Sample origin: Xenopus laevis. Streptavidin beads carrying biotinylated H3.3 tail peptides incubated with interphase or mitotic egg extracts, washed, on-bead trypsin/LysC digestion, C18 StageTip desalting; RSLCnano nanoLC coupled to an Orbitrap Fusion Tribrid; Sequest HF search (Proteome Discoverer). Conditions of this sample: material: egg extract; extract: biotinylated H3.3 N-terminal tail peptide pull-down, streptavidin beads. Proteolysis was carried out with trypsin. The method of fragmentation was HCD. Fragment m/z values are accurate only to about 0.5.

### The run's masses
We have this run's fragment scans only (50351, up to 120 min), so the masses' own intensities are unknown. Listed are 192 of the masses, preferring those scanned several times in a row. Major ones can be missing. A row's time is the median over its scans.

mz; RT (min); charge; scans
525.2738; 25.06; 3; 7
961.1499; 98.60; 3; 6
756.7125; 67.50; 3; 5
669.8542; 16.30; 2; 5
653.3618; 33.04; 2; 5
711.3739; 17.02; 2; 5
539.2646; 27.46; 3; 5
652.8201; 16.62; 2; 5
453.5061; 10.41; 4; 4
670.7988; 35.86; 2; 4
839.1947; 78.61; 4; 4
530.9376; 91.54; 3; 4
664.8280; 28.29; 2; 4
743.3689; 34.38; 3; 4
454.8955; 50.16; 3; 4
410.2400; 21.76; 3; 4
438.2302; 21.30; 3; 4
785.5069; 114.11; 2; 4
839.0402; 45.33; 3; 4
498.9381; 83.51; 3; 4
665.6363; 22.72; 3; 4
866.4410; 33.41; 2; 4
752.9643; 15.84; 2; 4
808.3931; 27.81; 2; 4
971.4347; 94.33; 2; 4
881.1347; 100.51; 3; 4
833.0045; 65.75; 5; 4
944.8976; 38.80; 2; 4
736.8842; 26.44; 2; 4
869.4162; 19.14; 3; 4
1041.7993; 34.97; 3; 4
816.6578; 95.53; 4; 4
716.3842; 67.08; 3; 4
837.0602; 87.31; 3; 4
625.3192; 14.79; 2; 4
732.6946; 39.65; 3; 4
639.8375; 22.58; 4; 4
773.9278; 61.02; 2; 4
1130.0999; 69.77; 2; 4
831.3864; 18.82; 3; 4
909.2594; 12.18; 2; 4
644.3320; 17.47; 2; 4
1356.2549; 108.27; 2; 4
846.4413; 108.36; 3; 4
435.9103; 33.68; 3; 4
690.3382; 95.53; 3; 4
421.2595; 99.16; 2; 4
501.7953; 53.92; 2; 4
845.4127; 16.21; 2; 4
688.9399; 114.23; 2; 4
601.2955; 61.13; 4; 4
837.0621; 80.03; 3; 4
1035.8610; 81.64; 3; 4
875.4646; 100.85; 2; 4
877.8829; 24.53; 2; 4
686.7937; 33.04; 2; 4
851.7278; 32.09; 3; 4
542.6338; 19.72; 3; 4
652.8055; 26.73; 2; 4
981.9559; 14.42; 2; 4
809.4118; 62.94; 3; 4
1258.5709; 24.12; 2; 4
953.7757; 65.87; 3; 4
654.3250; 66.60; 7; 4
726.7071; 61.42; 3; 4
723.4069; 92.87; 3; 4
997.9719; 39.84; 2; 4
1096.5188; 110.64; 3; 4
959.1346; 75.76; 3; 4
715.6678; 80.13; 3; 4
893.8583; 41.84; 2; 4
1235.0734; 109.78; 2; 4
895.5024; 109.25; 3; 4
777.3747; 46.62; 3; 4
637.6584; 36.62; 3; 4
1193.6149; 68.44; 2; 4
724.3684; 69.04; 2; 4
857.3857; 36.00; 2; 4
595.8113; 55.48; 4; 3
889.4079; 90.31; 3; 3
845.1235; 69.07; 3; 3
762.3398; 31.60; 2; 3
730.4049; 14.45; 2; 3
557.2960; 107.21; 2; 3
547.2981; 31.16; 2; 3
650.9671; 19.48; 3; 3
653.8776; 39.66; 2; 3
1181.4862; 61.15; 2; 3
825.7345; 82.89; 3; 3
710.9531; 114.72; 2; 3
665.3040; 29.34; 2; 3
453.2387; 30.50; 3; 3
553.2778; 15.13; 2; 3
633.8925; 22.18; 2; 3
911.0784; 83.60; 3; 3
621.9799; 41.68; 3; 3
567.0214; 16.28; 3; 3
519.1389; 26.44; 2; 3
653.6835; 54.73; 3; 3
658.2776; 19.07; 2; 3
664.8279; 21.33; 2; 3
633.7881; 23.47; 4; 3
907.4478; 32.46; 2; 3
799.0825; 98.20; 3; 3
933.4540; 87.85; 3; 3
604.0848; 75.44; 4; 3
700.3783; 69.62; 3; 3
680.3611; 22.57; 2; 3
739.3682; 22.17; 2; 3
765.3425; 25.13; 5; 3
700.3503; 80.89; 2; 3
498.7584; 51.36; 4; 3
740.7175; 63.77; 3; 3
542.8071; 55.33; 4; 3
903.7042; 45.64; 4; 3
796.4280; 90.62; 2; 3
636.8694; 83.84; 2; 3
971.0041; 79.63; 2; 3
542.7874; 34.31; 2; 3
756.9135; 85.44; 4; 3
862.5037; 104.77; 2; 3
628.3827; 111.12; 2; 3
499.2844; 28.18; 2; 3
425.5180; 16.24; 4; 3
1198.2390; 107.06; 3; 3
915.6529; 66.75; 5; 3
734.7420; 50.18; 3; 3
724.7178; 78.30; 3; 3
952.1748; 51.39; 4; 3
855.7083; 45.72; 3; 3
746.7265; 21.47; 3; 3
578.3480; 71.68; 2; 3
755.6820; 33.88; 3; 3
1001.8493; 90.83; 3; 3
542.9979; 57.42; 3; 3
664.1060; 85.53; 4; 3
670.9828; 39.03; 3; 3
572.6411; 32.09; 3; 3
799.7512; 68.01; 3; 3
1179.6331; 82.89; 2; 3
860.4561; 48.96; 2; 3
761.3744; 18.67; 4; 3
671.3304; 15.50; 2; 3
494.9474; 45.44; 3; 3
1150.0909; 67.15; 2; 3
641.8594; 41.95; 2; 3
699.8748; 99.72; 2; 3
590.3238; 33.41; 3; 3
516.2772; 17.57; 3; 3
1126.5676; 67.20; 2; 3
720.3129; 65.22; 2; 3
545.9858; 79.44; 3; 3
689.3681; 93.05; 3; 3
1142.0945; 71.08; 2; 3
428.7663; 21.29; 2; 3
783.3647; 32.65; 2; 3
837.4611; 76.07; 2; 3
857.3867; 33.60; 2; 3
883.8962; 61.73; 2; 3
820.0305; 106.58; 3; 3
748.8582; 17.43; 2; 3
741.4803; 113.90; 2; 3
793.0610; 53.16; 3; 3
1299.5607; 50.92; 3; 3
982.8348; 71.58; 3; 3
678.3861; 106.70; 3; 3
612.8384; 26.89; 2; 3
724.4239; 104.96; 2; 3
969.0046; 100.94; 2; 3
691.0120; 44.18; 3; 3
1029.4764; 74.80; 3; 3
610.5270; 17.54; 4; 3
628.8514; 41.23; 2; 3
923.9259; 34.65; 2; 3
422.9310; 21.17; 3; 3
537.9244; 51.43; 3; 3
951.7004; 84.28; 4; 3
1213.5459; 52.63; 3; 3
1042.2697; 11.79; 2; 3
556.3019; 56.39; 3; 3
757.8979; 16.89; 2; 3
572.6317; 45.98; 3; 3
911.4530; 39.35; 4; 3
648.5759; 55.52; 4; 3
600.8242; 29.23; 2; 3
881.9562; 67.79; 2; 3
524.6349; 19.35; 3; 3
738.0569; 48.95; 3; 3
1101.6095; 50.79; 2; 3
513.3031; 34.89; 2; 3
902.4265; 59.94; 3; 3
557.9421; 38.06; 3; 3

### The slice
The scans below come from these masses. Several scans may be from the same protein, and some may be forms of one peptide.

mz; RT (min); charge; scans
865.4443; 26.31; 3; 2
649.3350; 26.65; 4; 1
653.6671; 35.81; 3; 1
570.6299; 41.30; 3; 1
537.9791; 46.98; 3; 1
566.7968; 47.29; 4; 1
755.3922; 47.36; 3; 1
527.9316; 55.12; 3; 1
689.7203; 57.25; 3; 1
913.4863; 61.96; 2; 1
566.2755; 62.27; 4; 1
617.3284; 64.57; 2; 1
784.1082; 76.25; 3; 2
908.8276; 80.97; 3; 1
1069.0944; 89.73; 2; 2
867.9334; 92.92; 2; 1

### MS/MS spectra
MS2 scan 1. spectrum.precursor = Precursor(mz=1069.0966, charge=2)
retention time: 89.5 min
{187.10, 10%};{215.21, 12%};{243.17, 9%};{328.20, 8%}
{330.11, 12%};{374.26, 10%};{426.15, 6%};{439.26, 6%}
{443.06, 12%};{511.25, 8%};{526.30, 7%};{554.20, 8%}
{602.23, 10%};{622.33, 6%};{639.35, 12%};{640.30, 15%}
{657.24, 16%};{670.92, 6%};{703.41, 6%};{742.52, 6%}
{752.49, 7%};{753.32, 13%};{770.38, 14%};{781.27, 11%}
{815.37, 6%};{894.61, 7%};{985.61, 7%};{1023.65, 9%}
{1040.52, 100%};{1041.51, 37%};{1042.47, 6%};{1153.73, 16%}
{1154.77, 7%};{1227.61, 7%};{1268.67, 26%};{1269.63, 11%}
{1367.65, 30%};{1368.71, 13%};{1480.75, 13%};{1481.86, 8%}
Fragment matches: 374.26 -> y3, 602.23 -> y5, 815.37 -> y7, 1040.52 -> y9, 1153.73 -> y10, 1268.67 -> y11, 1367.65 -> y12, 1480.75 -> y13, 215.21 -> b2, 328.20 -> b3, 657.24 -> b6, 770.38 -> b7, 243.17 -> y2-NH3, 511.25 -> b5-H2O, 639.35 -> b6-H2O, 640.30 -> b6-NH3, 752.49 -> b7-H2O, 753.32 -> b7-NH3, 187.10 -> a2, 742.52 -> a7, 1041.51 -> y9 isotope, 1154.77 -> y10 isotope, 1269.63 -> y11 isotope, 1368.71 -> y12 isotope, 1481.86 -> y13 isotope
Hits: {"TILSNQIVDIPQNVDINLK": 0.99}

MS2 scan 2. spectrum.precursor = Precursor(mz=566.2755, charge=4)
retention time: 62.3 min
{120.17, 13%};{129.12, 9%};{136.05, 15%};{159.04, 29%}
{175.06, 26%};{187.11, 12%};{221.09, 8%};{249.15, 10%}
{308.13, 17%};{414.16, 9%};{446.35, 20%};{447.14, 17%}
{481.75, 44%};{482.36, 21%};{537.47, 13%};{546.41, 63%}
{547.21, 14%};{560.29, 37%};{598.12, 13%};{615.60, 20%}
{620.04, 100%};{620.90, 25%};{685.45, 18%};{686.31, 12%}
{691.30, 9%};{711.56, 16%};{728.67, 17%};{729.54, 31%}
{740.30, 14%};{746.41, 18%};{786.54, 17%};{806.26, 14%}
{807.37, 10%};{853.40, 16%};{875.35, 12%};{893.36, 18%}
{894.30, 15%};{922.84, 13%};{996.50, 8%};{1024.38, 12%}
Fragment matches: 175.06 -> y1, 615.60 -> y5, 308.13 -> y5 2+, 481.75 -> y8 2+, 546.41 -> y9 2+, 620.04 -> y10 2+, 685.45 -> y11 2+, 786.54 -> y13 2+, 560.29 -> b5, 691.30 -> b6, 806.26 -> b7, 893.36 -> b8, 1024.38 -> b9, 537.47 -> y9-H2O 2+, 875.35 -> b8-H2O, 446.35 -> b4 or y7 2+, 728.67 -> y6 or y12 2+, 120.17 -> imm. F, 136.05 -> imm. Y
Hits: {"TTRSNMDSMFEAYIGNLRR": 0.99}

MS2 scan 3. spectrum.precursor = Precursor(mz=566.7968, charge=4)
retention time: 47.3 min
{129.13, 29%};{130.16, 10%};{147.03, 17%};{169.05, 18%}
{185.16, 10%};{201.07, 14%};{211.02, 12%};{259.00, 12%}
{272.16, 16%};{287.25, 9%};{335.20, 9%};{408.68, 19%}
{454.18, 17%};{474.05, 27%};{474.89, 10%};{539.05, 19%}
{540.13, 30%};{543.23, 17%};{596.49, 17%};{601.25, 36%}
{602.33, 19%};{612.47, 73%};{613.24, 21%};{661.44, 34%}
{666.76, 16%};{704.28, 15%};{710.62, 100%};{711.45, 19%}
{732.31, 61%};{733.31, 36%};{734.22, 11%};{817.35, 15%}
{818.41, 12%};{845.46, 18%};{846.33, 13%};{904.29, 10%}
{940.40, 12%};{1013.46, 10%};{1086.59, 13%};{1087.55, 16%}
Fragment matches: 147.03 -> y1, 335.20 -> y3, 1086.59 -> y9, 612.47 -> y10 2+, 408.68 -> y10 3+, 710.62 -> y12 2+, 474.05 -> y12 3+, 454.18 -> b4, 601.25 -> b5, 732.31 -> b6, 845.46 -> b7, 129.13 -> y1-H2O, 211.02 -> b2-NH3, 704.28 -> a6, 817.35 -> a7, 733.31 -> b6 isotope, 846.33 -> b7 isotope
Hits: {"ARPEFMLPVHFYGRVESTK": 0.99}

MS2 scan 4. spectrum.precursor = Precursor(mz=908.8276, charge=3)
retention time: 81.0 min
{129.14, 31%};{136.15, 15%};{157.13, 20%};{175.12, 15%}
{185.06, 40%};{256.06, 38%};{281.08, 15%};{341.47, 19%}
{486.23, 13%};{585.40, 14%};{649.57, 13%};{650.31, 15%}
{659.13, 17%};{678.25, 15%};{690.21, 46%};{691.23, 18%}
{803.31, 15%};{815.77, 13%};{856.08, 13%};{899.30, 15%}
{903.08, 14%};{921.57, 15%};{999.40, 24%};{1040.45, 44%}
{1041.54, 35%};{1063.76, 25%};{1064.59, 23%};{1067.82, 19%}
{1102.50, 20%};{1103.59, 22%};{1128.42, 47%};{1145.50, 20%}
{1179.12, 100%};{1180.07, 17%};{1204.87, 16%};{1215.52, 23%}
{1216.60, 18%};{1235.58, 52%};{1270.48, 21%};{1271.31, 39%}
Fragment matches: 690.21 -> y6, 803.31 -> y7, 1102.50 -> y10, 1215.52 -> y11, 999.40 -> y18 2+, 1063.76 -> y19 2+, 1128.42 -> y20 2+, 1235.58 -> y22 2+, 1270.48 -> y23 2+, 185.06 -> b2, 256.06 -> b3, 585.40 -> b11 2+, 649.57 -> b12 2+, 157.13 -> a2, 903.08 -> precursor-H2O 3+, 691.23 -> y6 isotope, 1216.60 -> y11 isotope
Hits: {"LAAITEEGVERQVILGNQLPRFPSS": 0.99}

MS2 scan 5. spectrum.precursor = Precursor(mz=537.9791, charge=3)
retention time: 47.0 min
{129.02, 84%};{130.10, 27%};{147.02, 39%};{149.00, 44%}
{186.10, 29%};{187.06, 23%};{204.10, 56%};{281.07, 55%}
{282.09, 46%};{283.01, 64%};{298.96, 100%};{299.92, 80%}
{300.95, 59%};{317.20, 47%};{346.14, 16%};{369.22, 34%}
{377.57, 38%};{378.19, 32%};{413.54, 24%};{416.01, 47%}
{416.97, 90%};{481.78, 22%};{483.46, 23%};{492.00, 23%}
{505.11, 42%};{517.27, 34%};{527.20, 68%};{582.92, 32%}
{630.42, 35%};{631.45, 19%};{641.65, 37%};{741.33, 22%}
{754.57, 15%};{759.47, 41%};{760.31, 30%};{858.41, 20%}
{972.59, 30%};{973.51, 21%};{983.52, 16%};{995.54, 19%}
Fragment matches: 147.02 -> y1, 204.10 -> y2, 317.20 -> y3, 517.27 -> y5, 630.42 -> y6, 759.47 -> y7, 858.41 -> y8, 972.59 -> y9, 527.20 -> b4, 378.19 -> b6 2+, 492.00 -> b8 2+, 129.02 -> y1-H2O, 186.10 -> y2-H2O, 582.92 -> b10-H2O 2+, 631.45 -> y6 isotope, 973.51 -> y9 isotope
Hits: {"KFNHINVELSLLGK": 0.99}

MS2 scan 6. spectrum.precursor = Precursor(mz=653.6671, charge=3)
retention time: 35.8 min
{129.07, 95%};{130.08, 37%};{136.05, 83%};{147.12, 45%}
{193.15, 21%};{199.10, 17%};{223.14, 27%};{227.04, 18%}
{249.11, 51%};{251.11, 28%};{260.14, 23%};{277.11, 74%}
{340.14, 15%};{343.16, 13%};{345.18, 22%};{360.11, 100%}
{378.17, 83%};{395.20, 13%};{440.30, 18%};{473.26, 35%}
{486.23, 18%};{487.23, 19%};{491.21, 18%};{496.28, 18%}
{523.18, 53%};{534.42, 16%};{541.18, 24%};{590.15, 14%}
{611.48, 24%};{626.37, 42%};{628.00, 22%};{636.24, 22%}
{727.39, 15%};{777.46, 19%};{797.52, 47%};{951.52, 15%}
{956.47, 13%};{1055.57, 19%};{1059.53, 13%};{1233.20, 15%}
Fragment matches: 147.12 -> y1, 260.14 -> y2, 486.23 -> y4, 727.39 -> y6, 395.20 -> y9 3+, 534.42 -> b5, 129.07 -> y1-H2O, 136.05 -> imm. Y
Hits: {"KGYNANEYYEKLPELK": 0.90}

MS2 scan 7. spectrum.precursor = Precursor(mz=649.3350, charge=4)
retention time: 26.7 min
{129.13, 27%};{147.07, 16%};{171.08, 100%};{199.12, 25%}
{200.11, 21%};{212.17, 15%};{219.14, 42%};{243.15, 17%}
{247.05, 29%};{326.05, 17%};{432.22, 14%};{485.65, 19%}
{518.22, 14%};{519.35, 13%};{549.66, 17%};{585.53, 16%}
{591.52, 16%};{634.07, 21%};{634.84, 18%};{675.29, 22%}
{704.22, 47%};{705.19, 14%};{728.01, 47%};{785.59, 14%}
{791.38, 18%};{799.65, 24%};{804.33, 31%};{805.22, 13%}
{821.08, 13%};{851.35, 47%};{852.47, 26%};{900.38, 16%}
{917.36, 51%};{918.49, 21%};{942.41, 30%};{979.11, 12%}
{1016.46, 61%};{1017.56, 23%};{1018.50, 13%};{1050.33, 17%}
Fragment matches: 147.07 -> y1, 432.22 -> y3, 675.29 -> y5, 804.33 -> y6, 917.36 -> y7, 1016.46 -> y8, 728.01 -> y12 2+, 485.65 -> y12 3+, 785.59 -> y13 2+, 799.65 -> y21 3+, 199.12 -> b2, 129.13 -> y1-H2O, 900.38 -> y7-NH3, 171.08 -> a2, 805.22 -> y6 isotope, 918.49 -> y7 isotope, 1017.56 -> y8 isotope
Hits: {"VVNQGNGKDLDPNNIVLEQDERK": 0.90}

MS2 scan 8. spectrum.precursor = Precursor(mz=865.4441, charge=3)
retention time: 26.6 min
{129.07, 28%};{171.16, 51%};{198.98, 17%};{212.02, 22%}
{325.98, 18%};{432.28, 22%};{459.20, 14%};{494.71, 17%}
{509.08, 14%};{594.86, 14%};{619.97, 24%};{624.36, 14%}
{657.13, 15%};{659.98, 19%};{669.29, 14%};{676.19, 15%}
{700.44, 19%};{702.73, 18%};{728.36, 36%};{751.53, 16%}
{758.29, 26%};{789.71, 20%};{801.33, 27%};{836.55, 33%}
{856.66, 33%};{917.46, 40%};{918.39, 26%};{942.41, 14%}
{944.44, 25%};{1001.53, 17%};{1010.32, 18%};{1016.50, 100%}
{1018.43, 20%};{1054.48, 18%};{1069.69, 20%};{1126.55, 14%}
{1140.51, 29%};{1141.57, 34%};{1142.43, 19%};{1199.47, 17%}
Same neutral mass as scan 7, at another charge and at about the same time. The peaks in common include that scan's b2, y3, y7, y8 and y12 2+.
Fragment matches: 432.28 -> y3, 917.46 -> y7, 459.20 -> y7 2+, 1016.50 -> y8, 509.08 -> y8 2+, 728.36 -> y12 2+, 1141.57 -> y20 2+, 198.98 -> b2, 669.29 -> b7, 1140.51 -> b11, 676.19 -> b13 2+, 789.71 -> b15 2+, 129.07 -> y1-H2O, 171.16 -> a2, 918.39 -> y7 isotope
Hits: {"VVNQGNGKDLDPNNIVLEQDERK": 0.90}

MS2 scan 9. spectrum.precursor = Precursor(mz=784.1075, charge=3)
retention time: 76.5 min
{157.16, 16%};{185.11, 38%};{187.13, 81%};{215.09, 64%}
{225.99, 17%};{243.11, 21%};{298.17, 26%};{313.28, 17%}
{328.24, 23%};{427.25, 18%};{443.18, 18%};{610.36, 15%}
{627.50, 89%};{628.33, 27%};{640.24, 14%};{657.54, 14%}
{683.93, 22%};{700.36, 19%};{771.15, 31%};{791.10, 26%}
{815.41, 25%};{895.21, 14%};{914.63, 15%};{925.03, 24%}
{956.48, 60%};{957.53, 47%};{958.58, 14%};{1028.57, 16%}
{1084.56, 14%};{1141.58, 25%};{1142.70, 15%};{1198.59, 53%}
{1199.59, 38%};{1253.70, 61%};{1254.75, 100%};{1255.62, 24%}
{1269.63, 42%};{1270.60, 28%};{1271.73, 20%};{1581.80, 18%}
Against scan 1, this peptide measures about 213.12 Da heavier. Recurring here: that scan's b2 and b3. Shifted by that mass: that scan's y5 to 815.41 (y7 here), y7 to 1028.57 (y9 here), y9 to 1253.70 (y11 here).
Fragment matches: 700.36 -> y6, 815.41 -> y7, 914.63 -> y8, 1028.57 -> y9, 1253.70 -> y11, 627.50 -> y11 2+, 683.93 -> y12 2+, 791.10 -> y14 2+, 215.09 -> b2, 328.24 -> b3, 157.16 -> y1-H2O, 187.13 -> a2, 956.48 -> a9, 640.24 -> b6-NH3 or y17-H2O 3+
Hits: {"TILSNQIVDIPQNVDINLKGR": 0.99}

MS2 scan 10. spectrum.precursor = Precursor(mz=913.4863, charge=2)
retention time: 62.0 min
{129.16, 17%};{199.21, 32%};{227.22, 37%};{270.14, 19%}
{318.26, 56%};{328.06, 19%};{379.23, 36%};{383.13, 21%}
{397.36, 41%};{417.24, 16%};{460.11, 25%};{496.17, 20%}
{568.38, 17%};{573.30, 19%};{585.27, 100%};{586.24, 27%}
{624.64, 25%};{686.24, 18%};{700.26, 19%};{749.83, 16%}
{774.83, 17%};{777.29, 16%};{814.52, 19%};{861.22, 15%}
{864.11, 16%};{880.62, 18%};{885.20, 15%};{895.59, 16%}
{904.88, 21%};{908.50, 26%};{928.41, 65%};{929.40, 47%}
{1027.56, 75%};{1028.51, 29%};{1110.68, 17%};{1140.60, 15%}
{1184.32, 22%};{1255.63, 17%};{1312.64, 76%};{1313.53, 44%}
Fragment matches: 318.26 -> y3, 417.24 -> y4, 585.27 -> y6, 700.26 -> y7, 814.52 -> y8, 928.41 -> y9, 1027.56 -> y10, 1140.60 -> y11, 1255.63 -> y12, 1312.64 -> y13, 749.83 -> y15 2+, 227.22 -> b2, 328.06 -> b3, 686.24 -> b7, 129.16 -> y1-H2O, 568.38 -> y6-NH3, 397.36 -> b4-H2O, 496.17 -> b5-H2O, 880.62 -> b9-H2O, 199.21 -> a2, 586.24 -> y6 isotope, 929.40 -> y9 isotope, 1028.51 -> y10 isotope, 1313.53 -> y13 isotope
Hits: {"LITSVGDIVNNDPAVGNK": 0.99}

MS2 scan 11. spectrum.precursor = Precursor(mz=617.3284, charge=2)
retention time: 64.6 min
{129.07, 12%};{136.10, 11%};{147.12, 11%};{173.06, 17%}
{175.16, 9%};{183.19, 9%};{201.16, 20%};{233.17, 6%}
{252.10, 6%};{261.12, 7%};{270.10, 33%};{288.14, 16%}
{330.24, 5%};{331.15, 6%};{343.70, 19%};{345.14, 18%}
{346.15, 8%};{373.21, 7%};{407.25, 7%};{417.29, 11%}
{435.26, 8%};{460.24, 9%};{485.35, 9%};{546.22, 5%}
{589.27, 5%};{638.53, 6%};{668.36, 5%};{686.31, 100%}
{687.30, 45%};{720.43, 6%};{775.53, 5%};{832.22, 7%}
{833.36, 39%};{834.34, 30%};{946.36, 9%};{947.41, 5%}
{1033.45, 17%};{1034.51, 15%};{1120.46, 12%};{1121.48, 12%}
Fragment matches: 175.16 -> y1, 345.14 -> y3, 460.24 -> y4, 589.27 -> y5, 686.31 -> y6, 343.70 -> y6 2+, 833.36 -> y7, 417.29 -> y7 2+, 946.36 -> y8, 1033.45 -> y9, 1120.46 -> y10, 201.16 -> b2, 288.14 -> b3, 668.36 -> y6-H2O, 183.19 -> b2-H2O, 270.10 -> b3-H2O, 173.06 -> a2, 373.21 -> a4, 687.30 -> y6 isotope, 947.41 -> y8 isotope
Hits: {"ISSLFPEDLGR": 0.99}

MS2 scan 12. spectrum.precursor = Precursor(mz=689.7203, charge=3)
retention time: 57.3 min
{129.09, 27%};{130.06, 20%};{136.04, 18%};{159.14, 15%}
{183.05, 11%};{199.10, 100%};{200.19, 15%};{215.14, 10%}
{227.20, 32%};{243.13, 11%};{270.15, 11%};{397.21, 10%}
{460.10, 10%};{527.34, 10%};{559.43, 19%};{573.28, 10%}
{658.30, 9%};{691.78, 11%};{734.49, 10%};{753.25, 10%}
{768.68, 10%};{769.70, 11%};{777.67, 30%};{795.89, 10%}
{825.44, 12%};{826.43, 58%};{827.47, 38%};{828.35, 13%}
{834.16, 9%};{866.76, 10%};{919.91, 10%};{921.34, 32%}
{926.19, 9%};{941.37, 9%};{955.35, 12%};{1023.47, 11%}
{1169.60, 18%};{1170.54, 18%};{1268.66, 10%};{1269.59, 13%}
Against scan 10, this peptide measures about 241.18 Da heavier. Shared peaks include scan 10's b2. Moved by the same mass: that scan's y3 to 559.43 (y5 here), y4 to 658.30 (y6 here), y6 to 826.43 (y8 here), y7 to 941.37 (y9 here), y9 to 1169.60 (y11 here).
Fragment matches: 559.43 -> y5, 658.30 -> y6, 826.43 -> y8, 941.37 -> y9, 1169.60 -> y11, 1268.66 -> y12, 691.78 -> y13 2+, 777.67 -> y15 2+, 921.34 -> y18 2+, 227.20 -> b2, 129.09 -> y1-H2O, 243.13 -> y2-NH3, 397.21 -> b4-H2O, 199.10 -> a2, 827.47 -> y8 isotope
Hits: {"LITSVGDIVNNDPAVGNKLK": 0.90}

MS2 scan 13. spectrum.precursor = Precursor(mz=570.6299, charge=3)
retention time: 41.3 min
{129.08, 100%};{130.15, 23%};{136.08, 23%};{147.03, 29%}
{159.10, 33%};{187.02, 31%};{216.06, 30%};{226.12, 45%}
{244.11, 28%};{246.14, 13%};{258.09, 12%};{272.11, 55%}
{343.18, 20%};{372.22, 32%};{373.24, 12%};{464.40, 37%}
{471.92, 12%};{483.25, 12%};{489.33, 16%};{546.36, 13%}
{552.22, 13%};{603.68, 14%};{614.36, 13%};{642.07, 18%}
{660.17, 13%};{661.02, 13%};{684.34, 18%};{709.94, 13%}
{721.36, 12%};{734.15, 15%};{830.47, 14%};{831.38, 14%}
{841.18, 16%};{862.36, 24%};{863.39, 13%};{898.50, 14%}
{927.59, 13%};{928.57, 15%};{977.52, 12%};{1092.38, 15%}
Fragment matches: 147.03 -> y1, 372.22 -> y3, 187.02 -> y3 2+, 614.36 -> y5, 830.47 -> y7, 977.52 -> y8, 489.33 -> y8 2+, 684.34 -> y11 2+, 734.15 -> y12 2+, 244.11 -> b2, 343.18 -> b3, 129.08 -> y1-H2O, 258.09 -> y2-NH3, 483.25 -> y4-H2O, 226.12 -> b2-H2O, 862.36 -> b7-H2O, 216.06 -> a2, 863.39 -> b7-H2O isotope
Hits: {"NEVFKDFSELEPKK": 0.99}

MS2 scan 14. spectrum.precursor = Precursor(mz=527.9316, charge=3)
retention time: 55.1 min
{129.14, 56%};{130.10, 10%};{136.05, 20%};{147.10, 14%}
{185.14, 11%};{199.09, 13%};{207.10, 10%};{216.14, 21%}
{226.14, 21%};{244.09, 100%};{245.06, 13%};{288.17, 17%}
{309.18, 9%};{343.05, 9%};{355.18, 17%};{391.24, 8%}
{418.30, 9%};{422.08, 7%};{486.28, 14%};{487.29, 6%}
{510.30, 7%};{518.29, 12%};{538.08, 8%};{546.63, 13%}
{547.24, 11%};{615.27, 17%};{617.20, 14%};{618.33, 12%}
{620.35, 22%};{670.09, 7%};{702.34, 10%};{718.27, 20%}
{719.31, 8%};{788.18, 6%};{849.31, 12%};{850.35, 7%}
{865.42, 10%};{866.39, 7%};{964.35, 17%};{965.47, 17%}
Against scan 13, this peptide measures about 128.09 Da lighter. The peaks in common include scan 13's b3 and y1. Moved by the same mass, divided by the ion's charge: scan 13's y5 to 486.28 (y4 here), y7 to 702.34 (y6 here), y8 to 849.31 (y7 here), y11 2+ to 620.35 (y10 2+ here).
Fragment matches: 147.10 -> y1, 486.28 -> y4, 615.27 -> y5, 702.34 -> y6, 849.31 -> y7, 964.35 -> y8, 546.63 -> y9 2+, 620.35 -> y10 2+, 343.05 -> b3, 718.27 -> b12 2+, 129.14 -> y1-H2O, 355.18 -> y3-H2O, 216.14 -> a2, 226.14 -> y2-H2O or b2-H2O, 244.09 -> y2 or b2, 487.29 -> y4 isotope, 850.35 -> y7 isotope
Hits: {"NEVFKDFSELEPK": 0.99}

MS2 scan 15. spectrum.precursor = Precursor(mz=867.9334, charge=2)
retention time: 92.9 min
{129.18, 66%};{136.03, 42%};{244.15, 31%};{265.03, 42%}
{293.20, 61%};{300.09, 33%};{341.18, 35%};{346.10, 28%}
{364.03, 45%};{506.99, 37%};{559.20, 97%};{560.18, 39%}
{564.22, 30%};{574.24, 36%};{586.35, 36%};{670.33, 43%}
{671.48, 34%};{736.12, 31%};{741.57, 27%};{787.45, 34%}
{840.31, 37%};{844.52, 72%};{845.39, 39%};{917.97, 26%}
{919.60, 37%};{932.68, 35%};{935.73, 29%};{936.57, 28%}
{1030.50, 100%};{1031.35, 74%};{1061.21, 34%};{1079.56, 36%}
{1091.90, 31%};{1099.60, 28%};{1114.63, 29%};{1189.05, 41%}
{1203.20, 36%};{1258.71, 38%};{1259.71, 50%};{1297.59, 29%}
Fragment matches: 559.20 -> y5, 787.45 -> y7, 844.52 -> y8, 1030.50 -> y9, 1258.71 -> y11, 293.20 -> b2, 364.03 -> b3, 129.18 -> y1-H2O, 346.10 -> b3-H2O, 574.24 -> b5-H2O, 265.03 -> a2, 136.03 -> imm. Y, 560.18 -> y5 isotope, 845.39 -> y8 isotope, 1031.35 -> y9 isotope
Hits: {"EYALDIWGVEPSDLK": 0.99}

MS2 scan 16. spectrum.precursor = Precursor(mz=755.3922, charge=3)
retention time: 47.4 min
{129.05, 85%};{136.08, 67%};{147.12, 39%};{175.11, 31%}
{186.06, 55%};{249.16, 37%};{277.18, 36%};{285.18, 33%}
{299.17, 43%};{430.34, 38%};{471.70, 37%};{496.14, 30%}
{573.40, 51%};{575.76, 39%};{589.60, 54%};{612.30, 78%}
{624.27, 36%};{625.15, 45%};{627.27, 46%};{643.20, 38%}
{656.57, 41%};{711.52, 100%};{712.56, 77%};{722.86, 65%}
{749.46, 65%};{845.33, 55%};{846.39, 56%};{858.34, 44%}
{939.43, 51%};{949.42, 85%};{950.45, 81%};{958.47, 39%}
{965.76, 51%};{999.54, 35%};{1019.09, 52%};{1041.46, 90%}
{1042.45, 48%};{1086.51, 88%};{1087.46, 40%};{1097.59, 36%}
Same neutral mass as scan 3, at another charge and at about the same time. Shared peaks include scan 3's b7, y1, y9 and y10 2+.
Fragment matches: 147.12 -> y1, 939.43 -> y8, 1086.51 -> y9, 612.30 -> y10 2+, 1019.09 -> y17 2+, 845.33 -> b7, 471.70 -> b8 2+, 1041.46 -> b9, 589.60 -> b10 2+, 965.76 -> b16 2+, 129.05 -> y1-H2O, 749.46 -> precursor-H2O 3+, 136.08 -> imm. Y, 1042.45 -> b9 isotope, 1087.46 -> y9 isotope
Hits: {"ARPEFMLPVHFYGRVESTK": 0.90}

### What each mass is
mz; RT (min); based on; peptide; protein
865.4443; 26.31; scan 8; VVNQGNGKDLDPNNIVLEQDERK; zcchc17.L
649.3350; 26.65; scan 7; VVNQGNGKDLDPNNIVLEQDERK; zcchc17.L
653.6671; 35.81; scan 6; KGYNANEYYEKLPELK; pygl.S
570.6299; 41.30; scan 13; NEVFKDFSELEPKK; pygl.S
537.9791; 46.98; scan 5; KFNHINVELSLLGK; Large ribosomal subunit protein uL6 (A0A8J0TZY3)
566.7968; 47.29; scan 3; ARPEFMLPVHFYGRVESTK; pygl.S
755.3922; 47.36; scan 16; ARPEFMLPVHFYGRVESTK; pygl.S
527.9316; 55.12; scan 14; NEVFKDFSELEPK; pygl.S
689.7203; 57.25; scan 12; LITSVGDIVNNDPAVGNKLK; a variant or close relative of pygl.S
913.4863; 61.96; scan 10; LITSVGDIVNNDPAVGNK; a variant or close relative of pygl.S
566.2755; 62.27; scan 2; TTRSNMDSMFEAYIGNLRR; a variant or close relative of Keratin, type II cytoskeletal 8 (P08776)
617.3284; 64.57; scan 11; ISSLFPEDLGR; a variant or close relative of pygl.S
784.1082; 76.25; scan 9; TILSNQIVDIPQNVDINLKGR; Large ribosomal subunit protein uL6 (A0A8J0TZY3)
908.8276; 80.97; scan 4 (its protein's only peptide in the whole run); LAAITEEGVERQVILGNQLPRFPSS; psmb6.L (rests on one peptide)
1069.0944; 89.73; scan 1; TILSNQIVDIPQNVDINLK; Large ribosomal subunit protein uL6 (A0A8J0TZY3)
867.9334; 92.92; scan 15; EYALDIWGVEPSDLK; a variant or close relative of pygl.S

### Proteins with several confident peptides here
- Scans 1, 5 and 9: 3 peptides of Large ribosomal subunit protein uL6 (LOC108706570, A0A8J0TZY3). These scans cover residues 3-23 and 37-50 of its 192 residues.
- Scans 3, 6, 10, 11, 12, 13, 14, 15 and 16: 8 peptides of Alpha-1,4 glucan phosphorylase (pygl.S, Q63ZG6) or of its close relatives.